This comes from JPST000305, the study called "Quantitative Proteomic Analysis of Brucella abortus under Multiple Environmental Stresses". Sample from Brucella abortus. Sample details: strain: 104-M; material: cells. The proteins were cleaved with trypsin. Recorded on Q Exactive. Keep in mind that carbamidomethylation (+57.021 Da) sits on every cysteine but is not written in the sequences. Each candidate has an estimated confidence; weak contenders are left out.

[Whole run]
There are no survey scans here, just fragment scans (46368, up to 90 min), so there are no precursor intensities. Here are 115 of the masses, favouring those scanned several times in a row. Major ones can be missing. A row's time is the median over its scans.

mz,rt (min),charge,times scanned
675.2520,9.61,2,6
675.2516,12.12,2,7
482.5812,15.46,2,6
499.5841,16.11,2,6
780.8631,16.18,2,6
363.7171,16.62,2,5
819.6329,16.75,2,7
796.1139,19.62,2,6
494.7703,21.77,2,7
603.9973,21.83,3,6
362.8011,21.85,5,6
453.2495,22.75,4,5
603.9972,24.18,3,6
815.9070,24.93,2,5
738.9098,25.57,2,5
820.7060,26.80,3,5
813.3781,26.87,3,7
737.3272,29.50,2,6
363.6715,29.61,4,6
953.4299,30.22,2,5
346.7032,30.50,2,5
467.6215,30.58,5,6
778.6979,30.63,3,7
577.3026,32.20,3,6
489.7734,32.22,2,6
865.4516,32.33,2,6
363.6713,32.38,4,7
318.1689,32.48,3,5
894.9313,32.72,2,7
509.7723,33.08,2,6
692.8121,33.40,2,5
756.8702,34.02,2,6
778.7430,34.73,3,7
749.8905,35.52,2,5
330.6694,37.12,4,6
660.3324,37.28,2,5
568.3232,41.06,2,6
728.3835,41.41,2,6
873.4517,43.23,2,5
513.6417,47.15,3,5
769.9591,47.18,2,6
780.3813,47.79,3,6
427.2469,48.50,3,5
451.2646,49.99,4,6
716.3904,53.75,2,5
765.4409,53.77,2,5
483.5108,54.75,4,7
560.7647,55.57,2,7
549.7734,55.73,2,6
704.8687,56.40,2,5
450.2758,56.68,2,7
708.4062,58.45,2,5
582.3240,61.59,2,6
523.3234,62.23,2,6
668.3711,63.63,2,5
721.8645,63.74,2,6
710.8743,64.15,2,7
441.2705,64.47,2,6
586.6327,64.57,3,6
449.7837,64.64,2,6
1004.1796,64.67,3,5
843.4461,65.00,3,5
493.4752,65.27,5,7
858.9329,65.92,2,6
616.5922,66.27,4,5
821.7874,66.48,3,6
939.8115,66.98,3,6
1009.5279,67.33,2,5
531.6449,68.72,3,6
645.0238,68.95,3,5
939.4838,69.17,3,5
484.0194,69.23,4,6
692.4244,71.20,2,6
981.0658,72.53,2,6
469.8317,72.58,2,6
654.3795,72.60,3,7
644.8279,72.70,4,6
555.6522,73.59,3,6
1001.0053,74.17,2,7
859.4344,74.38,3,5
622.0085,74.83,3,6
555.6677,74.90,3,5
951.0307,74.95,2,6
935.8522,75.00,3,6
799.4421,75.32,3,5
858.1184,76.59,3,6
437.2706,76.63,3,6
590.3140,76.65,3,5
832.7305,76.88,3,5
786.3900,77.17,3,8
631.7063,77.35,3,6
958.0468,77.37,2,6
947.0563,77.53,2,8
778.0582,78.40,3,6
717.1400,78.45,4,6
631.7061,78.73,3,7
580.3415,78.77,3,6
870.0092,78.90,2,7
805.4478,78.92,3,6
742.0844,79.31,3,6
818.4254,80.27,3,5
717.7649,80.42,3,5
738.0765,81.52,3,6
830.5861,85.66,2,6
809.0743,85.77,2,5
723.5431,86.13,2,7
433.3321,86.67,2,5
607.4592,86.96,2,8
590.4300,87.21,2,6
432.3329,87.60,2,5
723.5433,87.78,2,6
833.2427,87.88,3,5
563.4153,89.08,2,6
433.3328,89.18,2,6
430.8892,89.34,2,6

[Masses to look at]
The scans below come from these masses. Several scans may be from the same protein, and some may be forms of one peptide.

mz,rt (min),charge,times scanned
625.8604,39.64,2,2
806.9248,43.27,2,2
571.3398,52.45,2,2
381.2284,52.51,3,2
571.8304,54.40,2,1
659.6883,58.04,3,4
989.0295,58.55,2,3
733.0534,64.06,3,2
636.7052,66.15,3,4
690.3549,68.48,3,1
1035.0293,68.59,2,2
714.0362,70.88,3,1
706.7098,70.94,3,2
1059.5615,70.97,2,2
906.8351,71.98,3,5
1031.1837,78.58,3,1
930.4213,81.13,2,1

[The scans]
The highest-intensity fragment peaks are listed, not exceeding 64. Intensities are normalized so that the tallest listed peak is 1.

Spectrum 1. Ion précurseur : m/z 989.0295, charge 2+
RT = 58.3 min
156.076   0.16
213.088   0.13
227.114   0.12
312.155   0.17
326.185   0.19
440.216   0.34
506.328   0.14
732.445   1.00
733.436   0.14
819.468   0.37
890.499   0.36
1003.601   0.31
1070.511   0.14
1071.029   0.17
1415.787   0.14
Peptide call: VSPDVQANYLASPPLVVAH, 0.90
Protein: Aconitate hydratase (acnA, Q57FS8)
Annotated peaks:
- y1, 156.08
- internal-PD, 213.09
- y2, 227.11
- internal-PDV, 312.16
- y3, 326.19
- internal-PDVQ, 440.22
- y7, 732.45
- y8, 819.47
- y9, 890.50
- y10, 1003.60
- b10-NH3, 1070.51

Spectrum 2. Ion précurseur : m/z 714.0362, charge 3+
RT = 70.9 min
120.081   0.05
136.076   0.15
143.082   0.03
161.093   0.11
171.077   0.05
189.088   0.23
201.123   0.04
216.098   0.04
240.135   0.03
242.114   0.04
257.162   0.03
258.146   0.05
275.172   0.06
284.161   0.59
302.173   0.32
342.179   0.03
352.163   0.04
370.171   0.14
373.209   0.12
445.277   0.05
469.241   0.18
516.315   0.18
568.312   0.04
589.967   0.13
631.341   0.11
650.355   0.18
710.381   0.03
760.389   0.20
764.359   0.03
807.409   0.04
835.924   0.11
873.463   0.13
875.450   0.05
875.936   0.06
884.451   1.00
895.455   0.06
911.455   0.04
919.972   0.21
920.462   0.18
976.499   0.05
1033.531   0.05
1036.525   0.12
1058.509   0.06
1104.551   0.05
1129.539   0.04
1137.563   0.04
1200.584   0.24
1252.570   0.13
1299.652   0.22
Peptide call: unidentified

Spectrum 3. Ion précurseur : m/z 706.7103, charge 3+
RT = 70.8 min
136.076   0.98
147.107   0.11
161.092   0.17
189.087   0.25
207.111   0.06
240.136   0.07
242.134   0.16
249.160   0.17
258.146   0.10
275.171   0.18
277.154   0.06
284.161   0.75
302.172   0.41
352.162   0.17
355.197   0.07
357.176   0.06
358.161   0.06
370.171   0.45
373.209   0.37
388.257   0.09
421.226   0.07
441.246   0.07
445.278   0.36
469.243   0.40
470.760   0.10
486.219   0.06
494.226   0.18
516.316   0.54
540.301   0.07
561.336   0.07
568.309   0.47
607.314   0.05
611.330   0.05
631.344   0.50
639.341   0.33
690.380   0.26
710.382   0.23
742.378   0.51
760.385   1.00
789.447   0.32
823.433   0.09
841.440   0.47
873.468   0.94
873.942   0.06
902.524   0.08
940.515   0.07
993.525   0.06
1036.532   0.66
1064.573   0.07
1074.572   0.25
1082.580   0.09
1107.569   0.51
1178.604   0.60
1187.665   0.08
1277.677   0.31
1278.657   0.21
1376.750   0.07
Peptide call: TSLAPGSQVVAAYLEDAGLQK, 0.99
Protein: Aconitate hydratase (acnA, Q57FS8)
Annotated peaks:
- immonium Y, 136.08
- a2, 161.09
- b2, 189.09
- internal-YL-CO, 249.16
- y2-NH3, 258.15
- y2, 275.17
- internal-YL, 277.15
- b3-H2O, 284.16
- b3, 302.17
- b4-H2O, 355.20
- internal-DAGL, 357.18
- internal-LED, 358.16
- internal-PGSQ, 370.17
- b4, 373.21
- y3, 388.26
- y4, 445.28
- internal-PGSQV, 469.24
- y5, 516.32
- internal-PGSQVV, 568.31
- y6, 631.34
- y12++, 639.34
- b8, 742.38
- y7, 760.39
- b9-H2O, 823.43
- b9, 841.44
- y8, 873.47
- b10, 940.52
- y9, 1036.53
- b12-H2O, 1064.57
- b12, 1082.58
- y10, 1107.57
- y11, 1178.60
- y12, 1277.68
- y13, 1376.75
Probable co-eluting peptide: EPLGDLVETLTAR, 2+, precursor 707.38. Ions: y5 561.34, y6 690.38, y7 789.45, y11 1187.67

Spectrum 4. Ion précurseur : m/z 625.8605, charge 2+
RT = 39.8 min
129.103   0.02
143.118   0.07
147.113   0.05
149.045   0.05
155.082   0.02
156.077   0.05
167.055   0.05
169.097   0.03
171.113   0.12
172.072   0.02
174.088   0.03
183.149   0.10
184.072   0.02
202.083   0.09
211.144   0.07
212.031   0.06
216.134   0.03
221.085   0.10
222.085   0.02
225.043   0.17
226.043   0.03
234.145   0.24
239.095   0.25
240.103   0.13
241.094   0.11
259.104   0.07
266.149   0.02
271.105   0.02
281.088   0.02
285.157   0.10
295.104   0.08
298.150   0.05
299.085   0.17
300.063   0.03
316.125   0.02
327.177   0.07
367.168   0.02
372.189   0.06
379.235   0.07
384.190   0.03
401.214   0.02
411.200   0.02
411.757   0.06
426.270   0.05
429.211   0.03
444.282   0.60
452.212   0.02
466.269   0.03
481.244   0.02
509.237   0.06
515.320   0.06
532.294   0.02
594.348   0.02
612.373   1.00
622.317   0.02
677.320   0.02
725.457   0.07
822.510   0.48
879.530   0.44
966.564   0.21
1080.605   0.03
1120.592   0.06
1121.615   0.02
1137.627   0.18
Peptide call: IGNSGPLPAPISK, 0.99
Protein: Aconitate hydratase (acnA, Q57FS8)
Annotated peaks:
- y1-H2O, 129.10
- a2, 143.12
- y1, 147.11
- internal-GP, 155.08
- internal-PA, 169.10
- b2, 171.11
- internal-GN, 172.07
- internal-NS-CO, 174.09
- internal-PL-CO, 183.15
- internal-NS-H2O, 184.07
- internal-NS, 202.08
- internal-PL, 211.14
- y2-H2O, 216.13
- y2, 234.15
- internal-GNS-H2O, 241.09
- internal-GNS, 259.10
- internal-PAP, 266.15
- b3, 285.16
- internal-GNSG, 316.13
- b4, 372.19
- internal-PLPA, 379.24
- a5, 401.21
- b5-H2O, 411.20
- y8++, 411.76
- y4-H2O, 426.27
- b5, 429.21
- y4, 444.28
- internal-PAPIS, 466.27
- b6-NH3, 509.24
- y5, 515.32
- y11-NH3++, 532.29
- y6, 612.37
- b7-NH3, 622.32
- y7, 725.46
- y8, 822.51
- y9, 879.53
- y10, 966.56
- y11, 1080.61
- y12, 1137.63

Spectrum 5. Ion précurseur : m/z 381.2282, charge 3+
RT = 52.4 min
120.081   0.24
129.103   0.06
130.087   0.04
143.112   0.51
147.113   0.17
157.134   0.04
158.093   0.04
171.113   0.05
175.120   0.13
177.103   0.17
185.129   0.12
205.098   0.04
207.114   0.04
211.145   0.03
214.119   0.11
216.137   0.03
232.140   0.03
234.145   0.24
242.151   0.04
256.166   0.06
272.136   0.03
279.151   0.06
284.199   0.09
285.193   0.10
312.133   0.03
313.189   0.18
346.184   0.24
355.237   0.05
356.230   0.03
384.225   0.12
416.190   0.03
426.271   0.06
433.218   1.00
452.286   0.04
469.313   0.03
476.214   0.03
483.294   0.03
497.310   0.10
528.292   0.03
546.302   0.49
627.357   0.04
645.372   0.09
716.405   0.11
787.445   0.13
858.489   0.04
Peptide call: GLIAAAVLSGNR, 0.99
Protein: Aconitate hydratase (acnA, Q57FS8)
Annotated peaks:
- internal-IA-CO, 157.13
- y1-NH3, 158.09
- b2, 171.11
- y1, 175.12
- internal-IA, 185.13
- internal-AAA, 214.12
- internal-AAV, 242.15
- internal-IAA, 256.17
- y2-NH3, 272.14
- b3, 284.20
- internal-AAAV, 313.19
- y3, 346.18
- b4, 355.24
- y4-NH3, 416.19
- b5, 426.27
- y4, 433.22
- a6, 469.31
- b6, 497.31
- y5-H2O, 528.29
- y5, 546.30
- y6-H2O, 627.36
- y6, 645.37
- y7, 716.41
- y8, 787.45
- y9, 858.49

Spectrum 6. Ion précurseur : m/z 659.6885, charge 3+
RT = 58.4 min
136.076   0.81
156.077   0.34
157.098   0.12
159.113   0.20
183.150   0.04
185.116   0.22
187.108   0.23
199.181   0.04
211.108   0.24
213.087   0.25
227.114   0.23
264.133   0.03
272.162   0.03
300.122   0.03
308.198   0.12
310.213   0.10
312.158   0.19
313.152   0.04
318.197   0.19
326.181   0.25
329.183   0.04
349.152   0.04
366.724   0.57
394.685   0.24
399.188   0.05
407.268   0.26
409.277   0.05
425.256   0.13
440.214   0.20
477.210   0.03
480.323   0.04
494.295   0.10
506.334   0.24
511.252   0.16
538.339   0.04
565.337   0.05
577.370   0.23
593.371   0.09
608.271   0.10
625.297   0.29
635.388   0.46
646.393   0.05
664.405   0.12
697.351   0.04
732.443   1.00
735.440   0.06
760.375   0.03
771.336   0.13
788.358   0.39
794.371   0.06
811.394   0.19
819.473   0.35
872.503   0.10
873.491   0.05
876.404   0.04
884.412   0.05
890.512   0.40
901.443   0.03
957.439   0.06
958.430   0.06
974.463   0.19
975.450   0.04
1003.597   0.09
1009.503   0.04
Same neutral mass as scan 1, in a different charge state and at about the same time. Shared peaks include scan 1's y1, y2, y3, y7, y8, y9 and y10.
Peptide call: VSPDVQANYLASPPLVVAH, 0.99
Protein: Aconitate hydratase (acnA, Q57FS8)
Annotated peaks:
- immonium Y, 136.08
- y1, 156.08
- a2, 159.11
- b2, 187.11
- internal-PD, 213.09
- y2, 227.11
- internal-LAS, 272.16
- internal-SPD, 300.12
- internal-PPL, 308.20
- internal-PLV, 310.21
- internal-PDV, 312.16
- y6++, 318.20
- y3, 326.18
- internal-ANY, 349.15
- y7++, 366.72
- b4, 399.19
- internal-PPLV, 407.27
- y4, 425.26
- internal-PDVQ, 440.21
- internal-QANY, 477.21
- internal-PPLVV, 506.33
- internal-PDVQA, 511.25
- y5, 538.34
- internal-PPLVVA, 577.37
- internal-PDVQAN, 625.30
- y6, 635.39
- b7, 697.35
- y7, 732.44
- b8-NH3, 794.37
- b8, 811.39
- y8, 819.47
- y9-H2O, 872.50
- y9, 890.51
- b9-NH3, 957.44
- b9, 974.46
- y10, 1003.60

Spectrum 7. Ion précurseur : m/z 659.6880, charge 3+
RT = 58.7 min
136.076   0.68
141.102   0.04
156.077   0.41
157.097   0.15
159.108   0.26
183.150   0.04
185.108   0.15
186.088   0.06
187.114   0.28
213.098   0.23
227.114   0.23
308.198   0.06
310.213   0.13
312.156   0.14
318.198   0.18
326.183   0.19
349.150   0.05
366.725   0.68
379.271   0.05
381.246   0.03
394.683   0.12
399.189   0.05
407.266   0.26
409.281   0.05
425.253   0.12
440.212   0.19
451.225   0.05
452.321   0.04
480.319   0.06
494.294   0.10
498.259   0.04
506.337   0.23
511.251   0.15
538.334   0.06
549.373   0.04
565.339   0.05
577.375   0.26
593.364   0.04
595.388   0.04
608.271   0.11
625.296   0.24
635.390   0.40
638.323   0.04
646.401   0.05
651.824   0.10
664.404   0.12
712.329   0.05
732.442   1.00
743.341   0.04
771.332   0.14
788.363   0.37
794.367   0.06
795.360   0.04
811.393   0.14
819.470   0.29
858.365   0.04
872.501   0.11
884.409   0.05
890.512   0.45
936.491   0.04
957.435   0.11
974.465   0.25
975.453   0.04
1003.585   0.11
The same precursor as scan 6 and at about the same time. The peaks in common include that scan's y5, y6, y6++, y7, y7++, y8, y9 and y10.
Peptide call: VSPDVQANYLASPPLVVAH, 0.99
Protein: Aconitate hydratase (acnA, Q57FS8)
Annotated peaks:
- immonium Y, 136.08
- y1, 156.08
- internal-AN, 186.09
- y2, 227.11
- internal-PPL, 308.20
- internal-PLV, 310.21
- internal-PDV, 312.16
- y6++, 318.20
- y3, 326.18
- internal-ANY, 349.15
- y7++, 366.73
- b4, 399.19
- internal-PPLV, 407.27
- internal-PLVV, 409.28
- y4, 425.25
- internal-PDVQ, 440.21
- internal-PLVVA, 480.32
- b5, 498.26
- internal-PPLVV, 506.34
- internal-PDVQA, 511.25
- y5, 538.33
- internal-PPLVVA, 577.38
- internal-PDVQAN, 625.30
- y6, 635.39
- y7, 732.44
- b8-NH3, 794.37
- b8, 811.39
- y8, 819.47
- y9-H2O, 872.50
- y9, 890.51
- b9-NH3, 957.44
- b9, 974.47
- y10, 1003.59

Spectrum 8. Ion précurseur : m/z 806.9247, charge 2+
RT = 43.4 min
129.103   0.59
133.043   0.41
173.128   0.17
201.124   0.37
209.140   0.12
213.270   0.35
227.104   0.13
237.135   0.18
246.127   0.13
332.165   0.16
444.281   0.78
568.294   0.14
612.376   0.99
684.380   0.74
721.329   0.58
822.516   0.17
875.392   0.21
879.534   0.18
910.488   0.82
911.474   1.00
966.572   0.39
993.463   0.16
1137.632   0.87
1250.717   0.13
Relative to scan 4, the neutral mass is about 362.13 Da heavier. Recurring here: scan 4's y4, y6, y8, y9, y10 and y12.
Peptide call: TTCIGNSGPLPAPISK, 0.90
Protein: Aconitate hydratase (acnA, Q57FS8)
Annotated peaks:
- y1-H2O, 129.10
- immonium C(cam), 133.04
- y4, 444.28
- y6, 612.38
- y8, 822.52
- y9, 879.53
- y10, 966.57
- y12, 1137.63
- y13, 1250.72

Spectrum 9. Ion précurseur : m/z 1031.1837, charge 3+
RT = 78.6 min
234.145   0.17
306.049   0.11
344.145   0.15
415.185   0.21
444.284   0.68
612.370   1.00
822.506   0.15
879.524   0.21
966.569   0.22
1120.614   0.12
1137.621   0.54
Against scan 8, the neutral mass is about 1478.69 Da heavier. The peaks in common include that scan's y4, y6, y8, y9, y10 and y12.
Peptide call: DLDALGFNLVGFGCTTCIGNSGPLPAPISK, 0.90
Protein: Aconitate hydratase (acnA, Q57FS8)
Annotated peaks:
- y2, 234.15
- b3, 344.15
- b4, 415.19
- y4, 444.28
- y6, 612.37
- y8, 822.51
- y9, 879.52
- y10, 966.57
- y12-NH3, 1120.61
- y12, 1137.62

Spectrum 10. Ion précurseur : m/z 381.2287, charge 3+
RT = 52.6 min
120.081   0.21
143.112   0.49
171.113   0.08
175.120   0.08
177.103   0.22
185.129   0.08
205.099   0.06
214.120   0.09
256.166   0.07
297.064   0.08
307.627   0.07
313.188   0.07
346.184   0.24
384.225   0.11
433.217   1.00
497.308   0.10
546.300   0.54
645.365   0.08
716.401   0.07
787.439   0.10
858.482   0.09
Same precursor as scan 5 and at about the same time. Recurring here: that scan's y1, y3, y4, y5, y6, y7, y8 and y9.
Peptide call: GLIAAAVLSGNR, 0.99
Protein: Aconitate hydratase (acnA, Q57FS8)
Annotated peaks:
- b2, 171.11
- y1, 175.12
- internal-IA, 185.13
- internal-AAA, 214.12
- internal-IAA, 256.17
- internal-AAAV, 313.19
- y3, 346.18
- y4, 433.22
- b6, 497.31
- y5, 546.30
- y6, 645.37
- y7, 716.40
- y8, 787.44
- y9, 858.48

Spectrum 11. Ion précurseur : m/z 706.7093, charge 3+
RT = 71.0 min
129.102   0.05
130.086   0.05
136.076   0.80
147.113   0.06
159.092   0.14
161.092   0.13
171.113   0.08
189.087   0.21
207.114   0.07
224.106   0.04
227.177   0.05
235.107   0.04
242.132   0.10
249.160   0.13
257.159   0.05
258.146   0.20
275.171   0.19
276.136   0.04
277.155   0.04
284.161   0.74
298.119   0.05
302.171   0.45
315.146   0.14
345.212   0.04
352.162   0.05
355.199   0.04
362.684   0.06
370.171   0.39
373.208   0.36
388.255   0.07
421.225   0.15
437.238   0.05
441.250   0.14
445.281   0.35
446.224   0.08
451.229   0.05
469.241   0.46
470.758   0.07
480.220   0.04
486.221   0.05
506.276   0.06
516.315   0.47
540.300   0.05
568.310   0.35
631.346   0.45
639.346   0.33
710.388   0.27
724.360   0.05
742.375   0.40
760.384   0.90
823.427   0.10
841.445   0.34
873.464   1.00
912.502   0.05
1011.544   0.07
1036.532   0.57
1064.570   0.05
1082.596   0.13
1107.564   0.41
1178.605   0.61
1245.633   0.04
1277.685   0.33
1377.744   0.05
Same precursor as scan 3 and at about the same time. The peaks in common include that scan's y6, y7, y8, y9, y10, y11, y12 and y12++.
Peptide call: TSLAPGSQVVAAYLEDAGLQK, 0.99
Protein: Aconitate hydratase (acnA, Q57FS8)
Annotated peaks:
- y1-H2O, 129.10
- y1-NH3, 130.09
- immonium Y, 136.08
- y1, 147.11
- a2, 161.09
- internal-VA, 171.11
- b2, 189.09
- internal-AY-CO, 207.11
- internal-AY, 235.11
- internal-YL-CO, 249.16
- y2-H2O, 257.16
- y2-NH3, 258.15
- y2, 275.17
- internal-YL, 277.16
- b3-H2O, 284.16
- b3, 302.17
- a4, 345.21
- b4-H2O, 355.20
- internal-PGSQ, 370.17
- b4, 373.21
- y3, 388.26
- y8++, 437.24
- y4, 445.28
- internal-PGSQV, 469.24
- y5, 516.32
- internal-PGSQVV, 568.31
- y6, 631.35
- y12++, 639.35
- b8-H2O, 724.36
- b8, 742.38
- y7, 760.38
- b9-H2O, 823.43
- b9, 841.45
- y8, 873.46
- b11, 1011.54
- y9, 1036.53
- b12-H2O, 1064.57
- b12, 1082.60
- y10, 1107.56
- y11, 1178.61
- b13, 1245.63
- y12, 1277.69

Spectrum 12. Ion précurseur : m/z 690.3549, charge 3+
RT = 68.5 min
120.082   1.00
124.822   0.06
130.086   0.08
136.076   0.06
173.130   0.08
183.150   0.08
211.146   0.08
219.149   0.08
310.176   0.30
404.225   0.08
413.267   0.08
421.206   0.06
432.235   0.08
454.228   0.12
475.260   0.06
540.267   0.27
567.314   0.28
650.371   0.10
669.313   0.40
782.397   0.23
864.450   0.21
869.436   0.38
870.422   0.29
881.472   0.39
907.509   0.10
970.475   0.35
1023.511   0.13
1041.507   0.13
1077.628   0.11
Peptide call: IPLENIGSGFATSLETEYK, 0.99
Protein: Aconitate hydratase (acnA, Q57FS8)
Annotated peaks:
- immonium F, 120.08
- y1-NH3, 130.09
- immonium Y, 136.08
- a2, 183.15
- b2, 211.15
- y2, 310.18
- y3-H2O, 421.21
- internal-PLEN, 454.23
- y4, 540.27
- b5, 567.31
- y5, 669.31
- y6, 782.40
- b9-NH3, 864.45
- y7, 869.44
- b9, 881.47
- y8, 970.48
- y9-H2O, 1023.51
- y9, 1041.51

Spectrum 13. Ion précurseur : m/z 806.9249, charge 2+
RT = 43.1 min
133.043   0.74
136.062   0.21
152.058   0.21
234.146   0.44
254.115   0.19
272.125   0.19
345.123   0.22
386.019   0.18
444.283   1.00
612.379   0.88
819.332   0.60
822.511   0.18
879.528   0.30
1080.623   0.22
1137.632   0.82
The same precursor as scan 8 and at about the same time. Recurring here: that scan's y4, y6, y8, y9 and y12.
Peptide call: TTCIGNSGPLPAPISK, 0.90
Protein: Aconitate hydratase (acnA, Q57FS8)
Annotated peaks:
- immonium C(cam), 133.04
- y2, 234.15
- b3-H2O, 345.12
- y4, 444.28
- y6, 612.38
- y8, 822.51
- y9, 879.53
- y12, 1137.63

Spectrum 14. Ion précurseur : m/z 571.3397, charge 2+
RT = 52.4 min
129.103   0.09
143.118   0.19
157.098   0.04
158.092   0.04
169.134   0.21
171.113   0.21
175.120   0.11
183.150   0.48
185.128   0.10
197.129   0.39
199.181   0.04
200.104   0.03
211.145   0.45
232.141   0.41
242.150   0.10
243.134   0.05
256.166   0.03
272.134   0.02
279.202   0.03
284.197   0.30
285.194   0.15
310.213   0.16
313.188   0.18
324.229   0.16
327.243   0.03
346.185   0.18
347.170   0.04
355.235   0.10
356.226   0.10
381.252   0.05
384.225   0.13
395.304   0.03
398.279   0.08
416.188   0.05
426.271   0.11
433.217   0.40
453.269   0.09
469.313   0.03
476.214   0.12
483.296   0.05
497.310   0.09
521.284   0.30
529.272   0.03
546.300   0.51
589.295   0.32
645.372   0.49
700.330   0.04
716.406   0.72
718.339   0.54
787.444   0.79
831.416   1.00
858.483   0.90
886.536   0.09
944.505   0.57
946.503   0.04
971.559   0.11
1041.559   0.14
The same neutral mass as scan 10, in a different charge state and at about the same time. Shared peaks include that scan's y1, y3, y4, y5, y6, y7, y8 and y9.
Peptide call: GLIAAAVLSGNR, 0.99
Protein: Aconitate hydratase (acnA, Q57FS8)
Annotated peaks:
- a2, 143.12
- y1-NH3, 158.09
- b2, 171.11
- y1, 175.12
- internal-IA, 185.13
- internal-AAV, 242.15
- internal-IAA, 256.17
- y2-NH3, 272.13
- b3, 284.20
- internal-AAAV, 313.19
- a4, 327.24
- y3, 346.19
- b4, 355.24
- a5, 398.28
- y4-NH3, 416.19
- b5, 426.27
- y4, 433.22
- a6, 469.31
- b6, 497.31
- y5-NH3, 529.27
- y5, 546.30
- y6, 645.37
- y7, 716.41
- y8, 787.44
- y9, 858.48
- y10, 971.56
Probable co-eluting peptide: VPLLELEDGR, 2+, precursor 570.82. Ions: b2 197.13, y2 232.14, b3 310.21, y3 347.17, y4 476.21, y5 589.30, y6 718.34, y8 944.51, y9 1041.56

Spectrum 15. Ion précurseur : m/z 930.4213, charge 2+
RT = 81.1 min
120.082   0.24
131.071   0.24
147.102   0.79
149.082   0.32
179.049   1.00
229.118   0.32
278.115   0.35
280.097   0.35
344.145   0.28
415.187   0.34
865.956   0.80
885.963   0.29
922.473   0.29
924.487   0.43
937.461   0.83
Peptide call: DLDALGFNLVGFGCTTC, 0.90
Protein: Aconitate hydratase (acnA, Q57FS8)
Annotated peaks:
- immonium F, 120.08
- y1, 179.05
- b2, 229.12
- y2, 280.10
- b3, 344.15
- b4, 415.19

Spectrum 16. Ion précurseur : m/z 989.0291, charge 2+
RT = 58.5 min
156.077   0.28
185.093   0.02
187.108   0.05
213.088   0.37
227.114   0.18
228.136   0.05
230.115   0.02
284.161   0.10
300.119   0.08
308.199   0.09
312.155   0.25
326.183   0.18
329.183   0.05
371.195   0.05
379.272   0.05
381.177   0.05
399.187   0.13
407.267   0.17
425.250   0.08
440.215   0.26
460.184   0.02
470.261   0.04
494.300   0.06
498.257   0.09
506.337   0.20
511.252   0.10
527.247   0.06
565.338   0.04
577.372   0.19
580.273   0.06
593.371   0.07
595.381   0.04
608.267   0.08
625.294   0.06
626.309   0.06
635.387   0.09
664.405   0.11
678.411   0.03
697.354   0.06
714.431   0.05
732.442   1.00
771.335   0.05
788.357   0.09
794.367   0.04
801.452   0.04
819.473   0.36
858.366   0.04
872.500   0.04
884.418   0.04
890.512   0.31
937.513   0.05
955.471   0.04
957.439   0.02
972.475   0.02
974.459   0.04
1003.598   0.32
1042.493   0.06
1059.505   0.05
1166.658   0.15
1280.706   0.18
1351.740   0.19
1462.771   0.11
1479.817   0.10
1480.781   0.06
Same neutral mass as scan 6, at another charge and at about the same time. Shared peaks include scan 6's y2, y3, y4, y6, y7, y8, y9 and y10.
Peptide call: VSPDVQANYLASPPLVVAH, 0.99
Protein: Aconitate hydratase (acnA, Q57FS8)
Annotated peaks:
- y1, 156.08
- internal-SP, 185.09
- b2, 187.11
- internal-PD, 213.09
- y2, 227.11
- internal-VQ, 228.14
- b3, 284.16
- internal-SPD, 300.12
- internal-PPL, 308.20
- internal-PDV, 312.16
- y3, 326.18
- a4, 371.20
- b4-H2O, 381.18
- b4, 399.19
- internal-PPLV, 407.27
- y4, 425.25
- internal-PDVQ, 440.22
- a5, 470.26
- b5, 498.26
- internal-PPLVV, 506.34
- internal-PDVQA, 511.25
- internal-PPLVVA, 577.37
- internal-PDVQAN, 625.29
- b6, 626.31
- y6, 635.39
- b7, 697.35
- y7, 732.44
- b8-NH3, 794.37
- y8, 819.47
- y9-H2O, 872.50
- y9, 890.51
- b9-NH3, 957.44
- b9, 974.46
- y10, 1003.60
- y11, 1166.66
- y12, 1280.71
- y13, 1351.74
- y14-NH3, 1462.77

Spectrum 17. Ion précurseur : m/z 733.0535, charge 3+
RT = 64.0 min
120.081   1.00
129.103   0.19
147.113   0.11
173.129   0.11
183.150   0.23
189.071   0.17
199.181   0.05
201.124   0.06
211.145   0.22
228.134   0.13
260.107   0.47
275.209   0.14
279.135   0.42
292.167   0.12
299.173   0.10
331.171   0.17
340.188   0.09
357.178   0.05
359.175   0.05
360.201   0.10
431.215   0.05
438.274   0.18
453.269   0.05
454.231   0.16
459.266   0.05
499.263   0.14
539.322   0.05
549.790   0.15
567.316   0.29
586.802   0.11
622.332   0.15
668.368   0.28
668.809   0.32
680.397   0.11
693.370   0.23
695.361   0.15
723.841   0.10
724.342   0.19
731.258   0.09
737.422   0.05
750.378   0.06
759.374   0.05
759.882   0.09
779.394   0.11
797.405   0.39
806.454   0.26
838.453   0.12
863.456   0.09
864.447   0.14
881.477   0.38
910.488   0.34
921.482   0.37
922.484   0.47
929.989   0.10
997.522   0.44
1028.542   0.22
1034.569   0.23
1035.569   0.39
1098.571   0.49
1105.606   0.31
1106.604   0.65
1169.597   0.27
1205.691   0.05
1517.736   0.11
Against scan 12, the neutral mass is about 128.10 Da heavier. The peaks in common include scan 12's b2, b5 and b9. Shifted by that mass: scan 12's y2 to 438.27 (y3 here), y4 to 668.37 (y5 here), y5 to 797.41 (y6 here), y6 to 910.49 (y7 here), y7 to 997.52 (y8 here).
Peptide call: IPLENIGSGFATSLETEYKK, 0.99
Protein: Aconitate hydratase (acnA, Q57FS8)
Annotated peaks:
- immonium F, 120.08
- y1-H2O, 129.10
- y1, 147.11
- internal-SL-CO, 173.13
- a2, 183.15
- internal-SL, 201.12
- b2, 211.15
- internal-NI, 228.13
- y2, 275.21
- internal-YK, 292.17
- internal-PLE, 340.19
- internal-LEN, 357.18
- internal-TSLE, 431.22
- y3, 438.27
- b4, 453.27
- internal-PLEN, 454.23
- y8++, 499.26
- a5, 539.32
- y9++, 549.79
- b5, 567.32
- y5, 668.37
- b6, 680.40
- y19+++, 695.36
- b7, 737.42
- y14-H2O++, 750.38
- y14++, 759.37
- y6-H2O, 779.39
- y6, 797.41
- b8-H2O, 806.45
- b9-H2O, 863.46
- b9-NH3, 864.45
- b9, 881.48
- y7, 910.49
- y8, 997.52
- b10, 1028.54
- y9, 1098.57
- y10, 1169.60
- y14, 1517.74

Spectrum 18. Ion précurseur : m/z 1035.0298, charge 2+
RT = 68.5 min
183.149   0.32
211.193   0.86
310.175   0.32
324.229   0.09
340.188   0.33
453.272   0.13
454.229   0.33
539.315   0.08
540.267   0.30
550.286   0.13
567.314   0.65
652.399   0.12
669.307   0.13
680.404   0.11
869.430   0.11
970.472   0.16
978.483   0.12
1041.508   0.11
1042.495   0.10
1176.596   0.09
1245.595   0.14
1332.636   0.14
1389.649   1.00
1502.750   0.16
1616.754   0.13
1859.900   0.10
The same neutral mass as scan 12, at another charge and at about the same time. Shared peaks include that scan's b5, y2, y4, y5, y7, y8 and y9.
Peptide call: IPLENIGSGFATSLETEYK, 0.99
Protein: Aconitate hydratase (acnA, Q57FS8)
Annotated peaks:
- a2, 183.15
- y2, 310.18
- b3, 324.23
- internal-PLE, 340.19
- b4, 453.27
- internal-PLEN, 454.23
- a5, 539.32
- y4, 540.27
- b5-NH3, 550.29
- b5, 567.31
- a6, 652.40
- y5, 669.31
- b6, 680.40
- y7, 869.43
- y8, 970.47
- y18++, 978.48
- y9, 1041.51
- y11, 1245.60
- y12, 1332.64
- y13, 1389.65
- y14, 1502.75
- y15, 1616.75

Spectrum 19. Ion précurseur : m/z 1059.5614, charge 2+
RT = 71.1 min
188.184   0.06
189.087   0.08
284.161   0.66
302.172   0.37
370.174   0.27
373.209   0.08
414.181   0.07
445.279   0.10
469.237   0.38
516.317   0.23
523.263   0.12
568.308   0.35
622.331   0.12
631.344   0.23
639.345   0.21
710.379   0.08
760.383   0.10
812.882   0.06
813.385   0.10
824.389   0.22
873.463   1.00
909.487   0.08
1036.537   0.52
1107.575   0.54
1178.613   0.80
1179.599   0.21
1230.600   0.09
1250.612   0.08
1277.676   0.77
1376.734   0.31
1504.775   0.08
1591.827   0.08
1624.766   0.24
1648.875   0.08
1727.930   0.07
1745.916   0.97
The same neutral mass as scan 3, in a different charge state and at about the same time. The peaks in common include scan 3's y7, y8, y9, y10, y11, y12, y12++ and y13.
Peptide call: TSLAPGSQVVAAYLEDAGLQK, 0.99
Protein: Aconitate hydratase (acnA, Q57FS8)
Annotated peaks:
- b2, 189.09
- b3-H2O, 284.16
- b3, 302.17
- internal-PGSQ, 370.17
- b4, 373.21
- y4, 445.28
- y5, 516.32
- internal-PGSQVV, 568.31
- y6, 631.34
- y12++, 639.35
- y7, 760.38
- y8, 873.46
- y9, 1036.54
- y10, 1107.58
- y11, 1178.61
- y12, 1277.68
- y13, 1376.73
- y15, 1591.83
- y16, 1648.88
- y17-H2O, 1727.93
- y17, 1745.92
Probable co-eluting peptide: CGTLIGFGPSSISQFPGGYAQNISDVGQYR, 3+, precursor 1059.51. Ions: y4 523.26, y5 622.33, y7 824.39, y11 1250.61, y15 1624.77

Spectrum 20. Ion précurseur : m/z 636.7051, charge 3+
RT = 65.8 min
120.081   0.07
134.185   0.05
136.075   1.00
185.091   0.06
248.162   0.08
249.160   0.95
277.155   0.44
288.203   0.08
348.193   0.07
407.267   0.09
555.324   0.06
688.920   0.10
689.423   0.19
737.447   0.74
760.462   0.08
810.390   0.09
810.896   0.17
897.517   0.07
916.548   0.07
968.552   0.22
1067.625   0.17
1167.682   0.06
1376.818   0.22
Peptide call: YLASPPLVVAHALAGTVTK, 0.99
Protein: Aconitate hydratase (acnA, Q57FS8)
Annotated peaks:
- immonium Y, 136.08
- internal-SP, 185.09
- y2, 248.16
- a2, 249.16
- b2, 277.16
- b3, 348.19
- internal-PPLV, 407.27
- y14++, 688.92
- y7, 689.42
- y15++, 737.45
- y8, 760.46
- y9, 897.52
- y10, 968.55
- y11, 1067.63
- y14, 1376.82

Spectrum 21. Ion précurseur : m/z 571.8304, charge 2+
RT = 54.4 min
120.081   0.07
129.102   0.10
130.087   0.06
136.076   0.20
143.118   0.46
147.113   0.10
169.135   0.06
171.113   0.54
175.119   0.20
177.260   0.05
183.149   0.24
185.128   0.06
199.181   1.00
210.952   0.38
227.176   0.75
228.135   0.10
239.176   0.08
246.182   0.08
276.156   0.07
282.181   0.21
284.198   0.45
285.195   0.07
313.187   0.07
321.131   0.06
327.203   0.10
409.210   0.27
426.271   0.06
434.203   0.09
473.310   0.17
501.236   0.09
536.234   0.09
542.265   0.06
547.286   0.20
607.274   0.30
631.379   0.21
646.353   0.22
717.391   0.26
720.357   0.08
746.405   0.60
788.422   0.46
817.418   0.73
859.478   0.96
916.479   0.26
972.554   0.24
Compared with scan 14, the neutral mass is about 0.98 Da heavier. Recurring here: scan 14's b2, b3, b5 and y1. Shifted by that mass: that scan's y4 to 434.20, y5 to 547.29, y6 to 646.35, y7 to 717.39, y8 to 788.42.
Peptide call: GLIAAAVLSGN[Deamidated]R, 0.95
Protein: Aconitate hydratase (acnA, Q57FS8)
Annotated peaks:
- a2, 143.12
- b2, 171.11
- y1, 175.12
- b3, 284.20
- internal-AAAV, 313.19
- internal-IAAA, 327.20
- b5, 426.27
- y4, 434.20
- y5, 547.29
- y6, 646.35
- y7, 717.39
- y8, 788.42
- y9, 859.48
- y10, 972.55

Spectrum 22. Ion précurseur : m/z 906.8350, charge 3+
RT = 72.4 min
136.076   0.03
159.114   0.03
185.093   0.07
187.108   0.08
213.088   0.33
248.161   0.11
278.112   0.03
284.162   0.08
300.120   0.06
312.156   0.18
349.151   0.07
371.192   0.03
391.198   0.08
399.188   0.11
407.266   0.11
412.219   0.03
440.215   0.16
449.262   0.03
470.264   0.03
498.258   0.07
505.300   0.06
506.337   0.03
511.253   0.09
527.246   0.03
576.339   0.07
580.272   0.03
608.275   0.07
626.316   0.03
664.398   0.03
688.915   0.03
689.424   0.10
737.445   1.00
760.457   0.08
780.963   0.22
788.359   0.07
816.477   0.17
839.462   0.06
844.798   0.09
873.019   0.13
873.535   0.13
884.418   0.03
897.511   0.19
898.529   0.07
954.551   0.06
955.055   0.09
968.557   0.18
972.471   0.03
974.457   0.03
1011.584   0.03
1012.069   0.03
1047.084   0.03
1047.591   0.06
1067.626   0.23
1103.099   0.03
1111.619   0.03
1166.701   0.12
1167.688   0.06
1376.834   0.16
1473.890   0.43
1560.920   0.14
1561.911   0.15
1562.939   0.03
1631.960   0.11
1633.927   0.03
Relative to scan 1, this peptide measures about 741.44 Da heavier. Shifted by that mass: that scan's y1 to 897.51 (y9 here), y2 to 968.56 (y10 here), y3 to 1067.63 (y11 here), y7 to 1473.89 (y15 here), y8 to 1560.92 (y16 here).
Peptide call: VSPDVQANYLASPPLVVAHALAGTVTK, 0.99
Protein: Aconitate hydratase (acnA, Q57FS8)
Annotated peaks:
- immonium Y, 136.08
- a2, 159.11
- internal-SP, 185.09
- b2, 187.11
- internal-PD, 213.09
- y2, 248.16
- internal-NY, 278.11
- b3, 284.16
- internal-SPD, 300.12
- internal-PDV, 312.16
- internal-ANY, 349.15
- a4, 371.19
- internal-NYL, 391.20
- b4, 399.19
- internal-PPLV, 407.27
- internal-PDVQ, 440.22
- y9++, 449.26
- a5, 470.26
- b5, 498.26
- y5, 505.30
- internal-PPLVV, 506.34
- internal-PDVQA, 511.25
- y6, 576.34
- b6, 626.32
- y14++, 688.92
- y7, 689.42
- y15++, 737.45
- y8, 760.46
- y16++, 780.96
- y17++, 816.48
- y25+++, 844.80
- y18++, 873.02
- y9, 897.51
- y19++, 954.55
- y19++ iso1, 955.06
- y10, 968.56
- b9, 974.46
- y20++, 1011.58
- y21++, 1047.08
- y21++ iso1, 1047.59
- y11, 1067.63
- y12, 1166.70
- y14, 1376.83
- y15, 1473.89
- y16, 1560.92
- y16 iso1, 1561.91
- y17, 1631.96

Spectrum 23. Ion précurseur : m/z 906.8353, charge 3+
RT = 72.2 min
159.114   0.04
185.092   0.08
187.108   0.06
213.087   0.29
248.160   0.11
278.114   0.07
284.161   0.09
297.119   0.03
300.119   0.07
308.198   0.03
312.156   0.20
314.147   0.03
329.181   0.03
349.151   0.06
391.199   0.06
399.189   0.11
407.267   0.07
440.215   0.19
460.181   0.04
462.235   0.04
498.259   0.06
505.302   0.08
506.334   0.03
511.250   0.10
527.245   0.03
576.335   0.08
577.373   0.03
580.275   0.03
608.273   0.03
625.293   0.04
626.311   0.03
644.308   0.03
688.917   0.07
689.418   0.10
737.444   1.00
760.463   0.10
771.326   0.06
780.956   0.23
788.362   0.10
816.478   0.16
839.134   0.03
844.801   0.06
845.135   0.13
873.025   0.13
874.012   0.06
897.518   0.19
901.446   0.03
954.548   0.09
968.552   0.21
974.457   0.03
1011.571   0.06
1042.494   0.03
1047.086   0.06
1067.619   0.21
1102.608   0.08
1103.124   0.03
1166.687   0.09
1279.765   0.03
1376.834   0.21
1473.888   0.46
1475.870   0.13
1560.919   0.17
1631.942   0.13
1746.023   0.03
Same precursor as scan 22 and at about the same time. Recurring here: that scan's y16++, y17, y17++, y18++, y19++, y20++, y21++ and y25+++.
Peptide call: VSPDVQANYLASPPLVVAHALAGTVTK, 0.99
Protein: Aconitate hydratase (acnA, Q57FS8)
Annotated peaks:
- a2, 159.11
- internal-SP, 185.09
- b2, 187.11
- internal-PD, 213.09
- y2, 248.16
- internal-NY, 278.11
- b3, 284.16
- internal-SPD, 300.12
- internal-PPL, 308.20
- internal-PDV, 312.16
- internal-QAN, 314.15
- internal-AGTV, 329.18
- internal-ANY, 349.15
- internal-NYL, 391.20
- b4, 399.19
- internal-PPLV, 407.27
- internal-PDVQ, 440.22
- internal-ANYL, 462.24
- b5, 498.26
- y5, 505.30
- internal-PPLVV, 506.33
- internal-PDVQA, 511.25
- y6, 576.34
- internal-PPLVVA, 577.37
- internal-PDVQAN, 625.29
- b6, 626.31
- y14++, 688.92
- y7, 689.42
- y15++, 737.44
- y8, 760.46
- y16++, 780.96
- y17++, 816.48
- y25+++, 844.80
- y25+++ iso1, 845.14
- y18++, 873.03
- y9, 897.52
- y19++, 954.55
- y10, 968.55
- b9, 974.46
- y20++, 1011.57
- y21++, 1047.09
- y11, 1067.62
- y22-NH3++, 1102.61
- y12, 1166.69
- y13, 1279.77
- y14, 1376.83
- y15, 1473.89
- y16, 1560.92
- y17, 1631.94

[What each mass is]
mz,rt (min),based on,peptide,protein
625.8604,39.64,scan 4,IGNSGPLPAPISK,acnA
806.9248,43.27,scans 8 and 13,TTCIGNSGPLPAPISK,acnA
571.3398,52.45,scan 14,GLIAAAVLSGNR,acnA
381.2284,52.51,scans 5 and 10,GLIAAAVLSGNR,acnA
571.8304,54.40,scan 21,GLIAAAVLSGN[Deamidated]R,acnA
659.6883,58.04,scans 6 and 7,VSPDVQANYLASPPLVVAH,acnA
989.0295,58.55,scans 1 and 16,VSPDVQANYLASPPLVVAH,acnA
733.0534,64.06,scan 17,IPLENIGSGFATSLETEYKK,acnA
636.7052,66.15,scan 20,YLASPPLVVAHALAGTVTK,acnA
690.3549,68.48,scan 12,IPLENIGSGFATSLETEYK,acnA
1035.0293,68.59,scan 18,IPLENIGSGFATSLETEYK,acnA
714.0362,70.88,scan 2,not assigned,-
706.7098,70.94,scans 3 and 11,TSLAPGSQVVAAYLEDAGLQK,acnA
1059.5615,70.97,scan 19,TSLAPGSQVVAAYLEDAGLQK,acnA
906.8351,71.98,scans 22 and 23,VSPDVQANYLASPPLVVAHALAGTVTK,acnA
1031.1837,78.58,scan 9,DLDALGFNLVGFGCTTCIGNSGPLPAPISK,acnA
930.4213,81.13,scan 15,DLDALGFNLVGFGCTTC,acnA

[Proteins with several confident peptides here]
- Scans 1, 3, 4, 5, 6, 7, 8, 9, 10, 11, 12, 13, 14, 15, 16, 17, 18, 19, 20, 21, 22 and 23: 11 peptides of Aconitate hydratase (acnA, Q57FS8). These scans cover residues 387-406, 468-518, 524-535 and 541-567 of its 895 residues.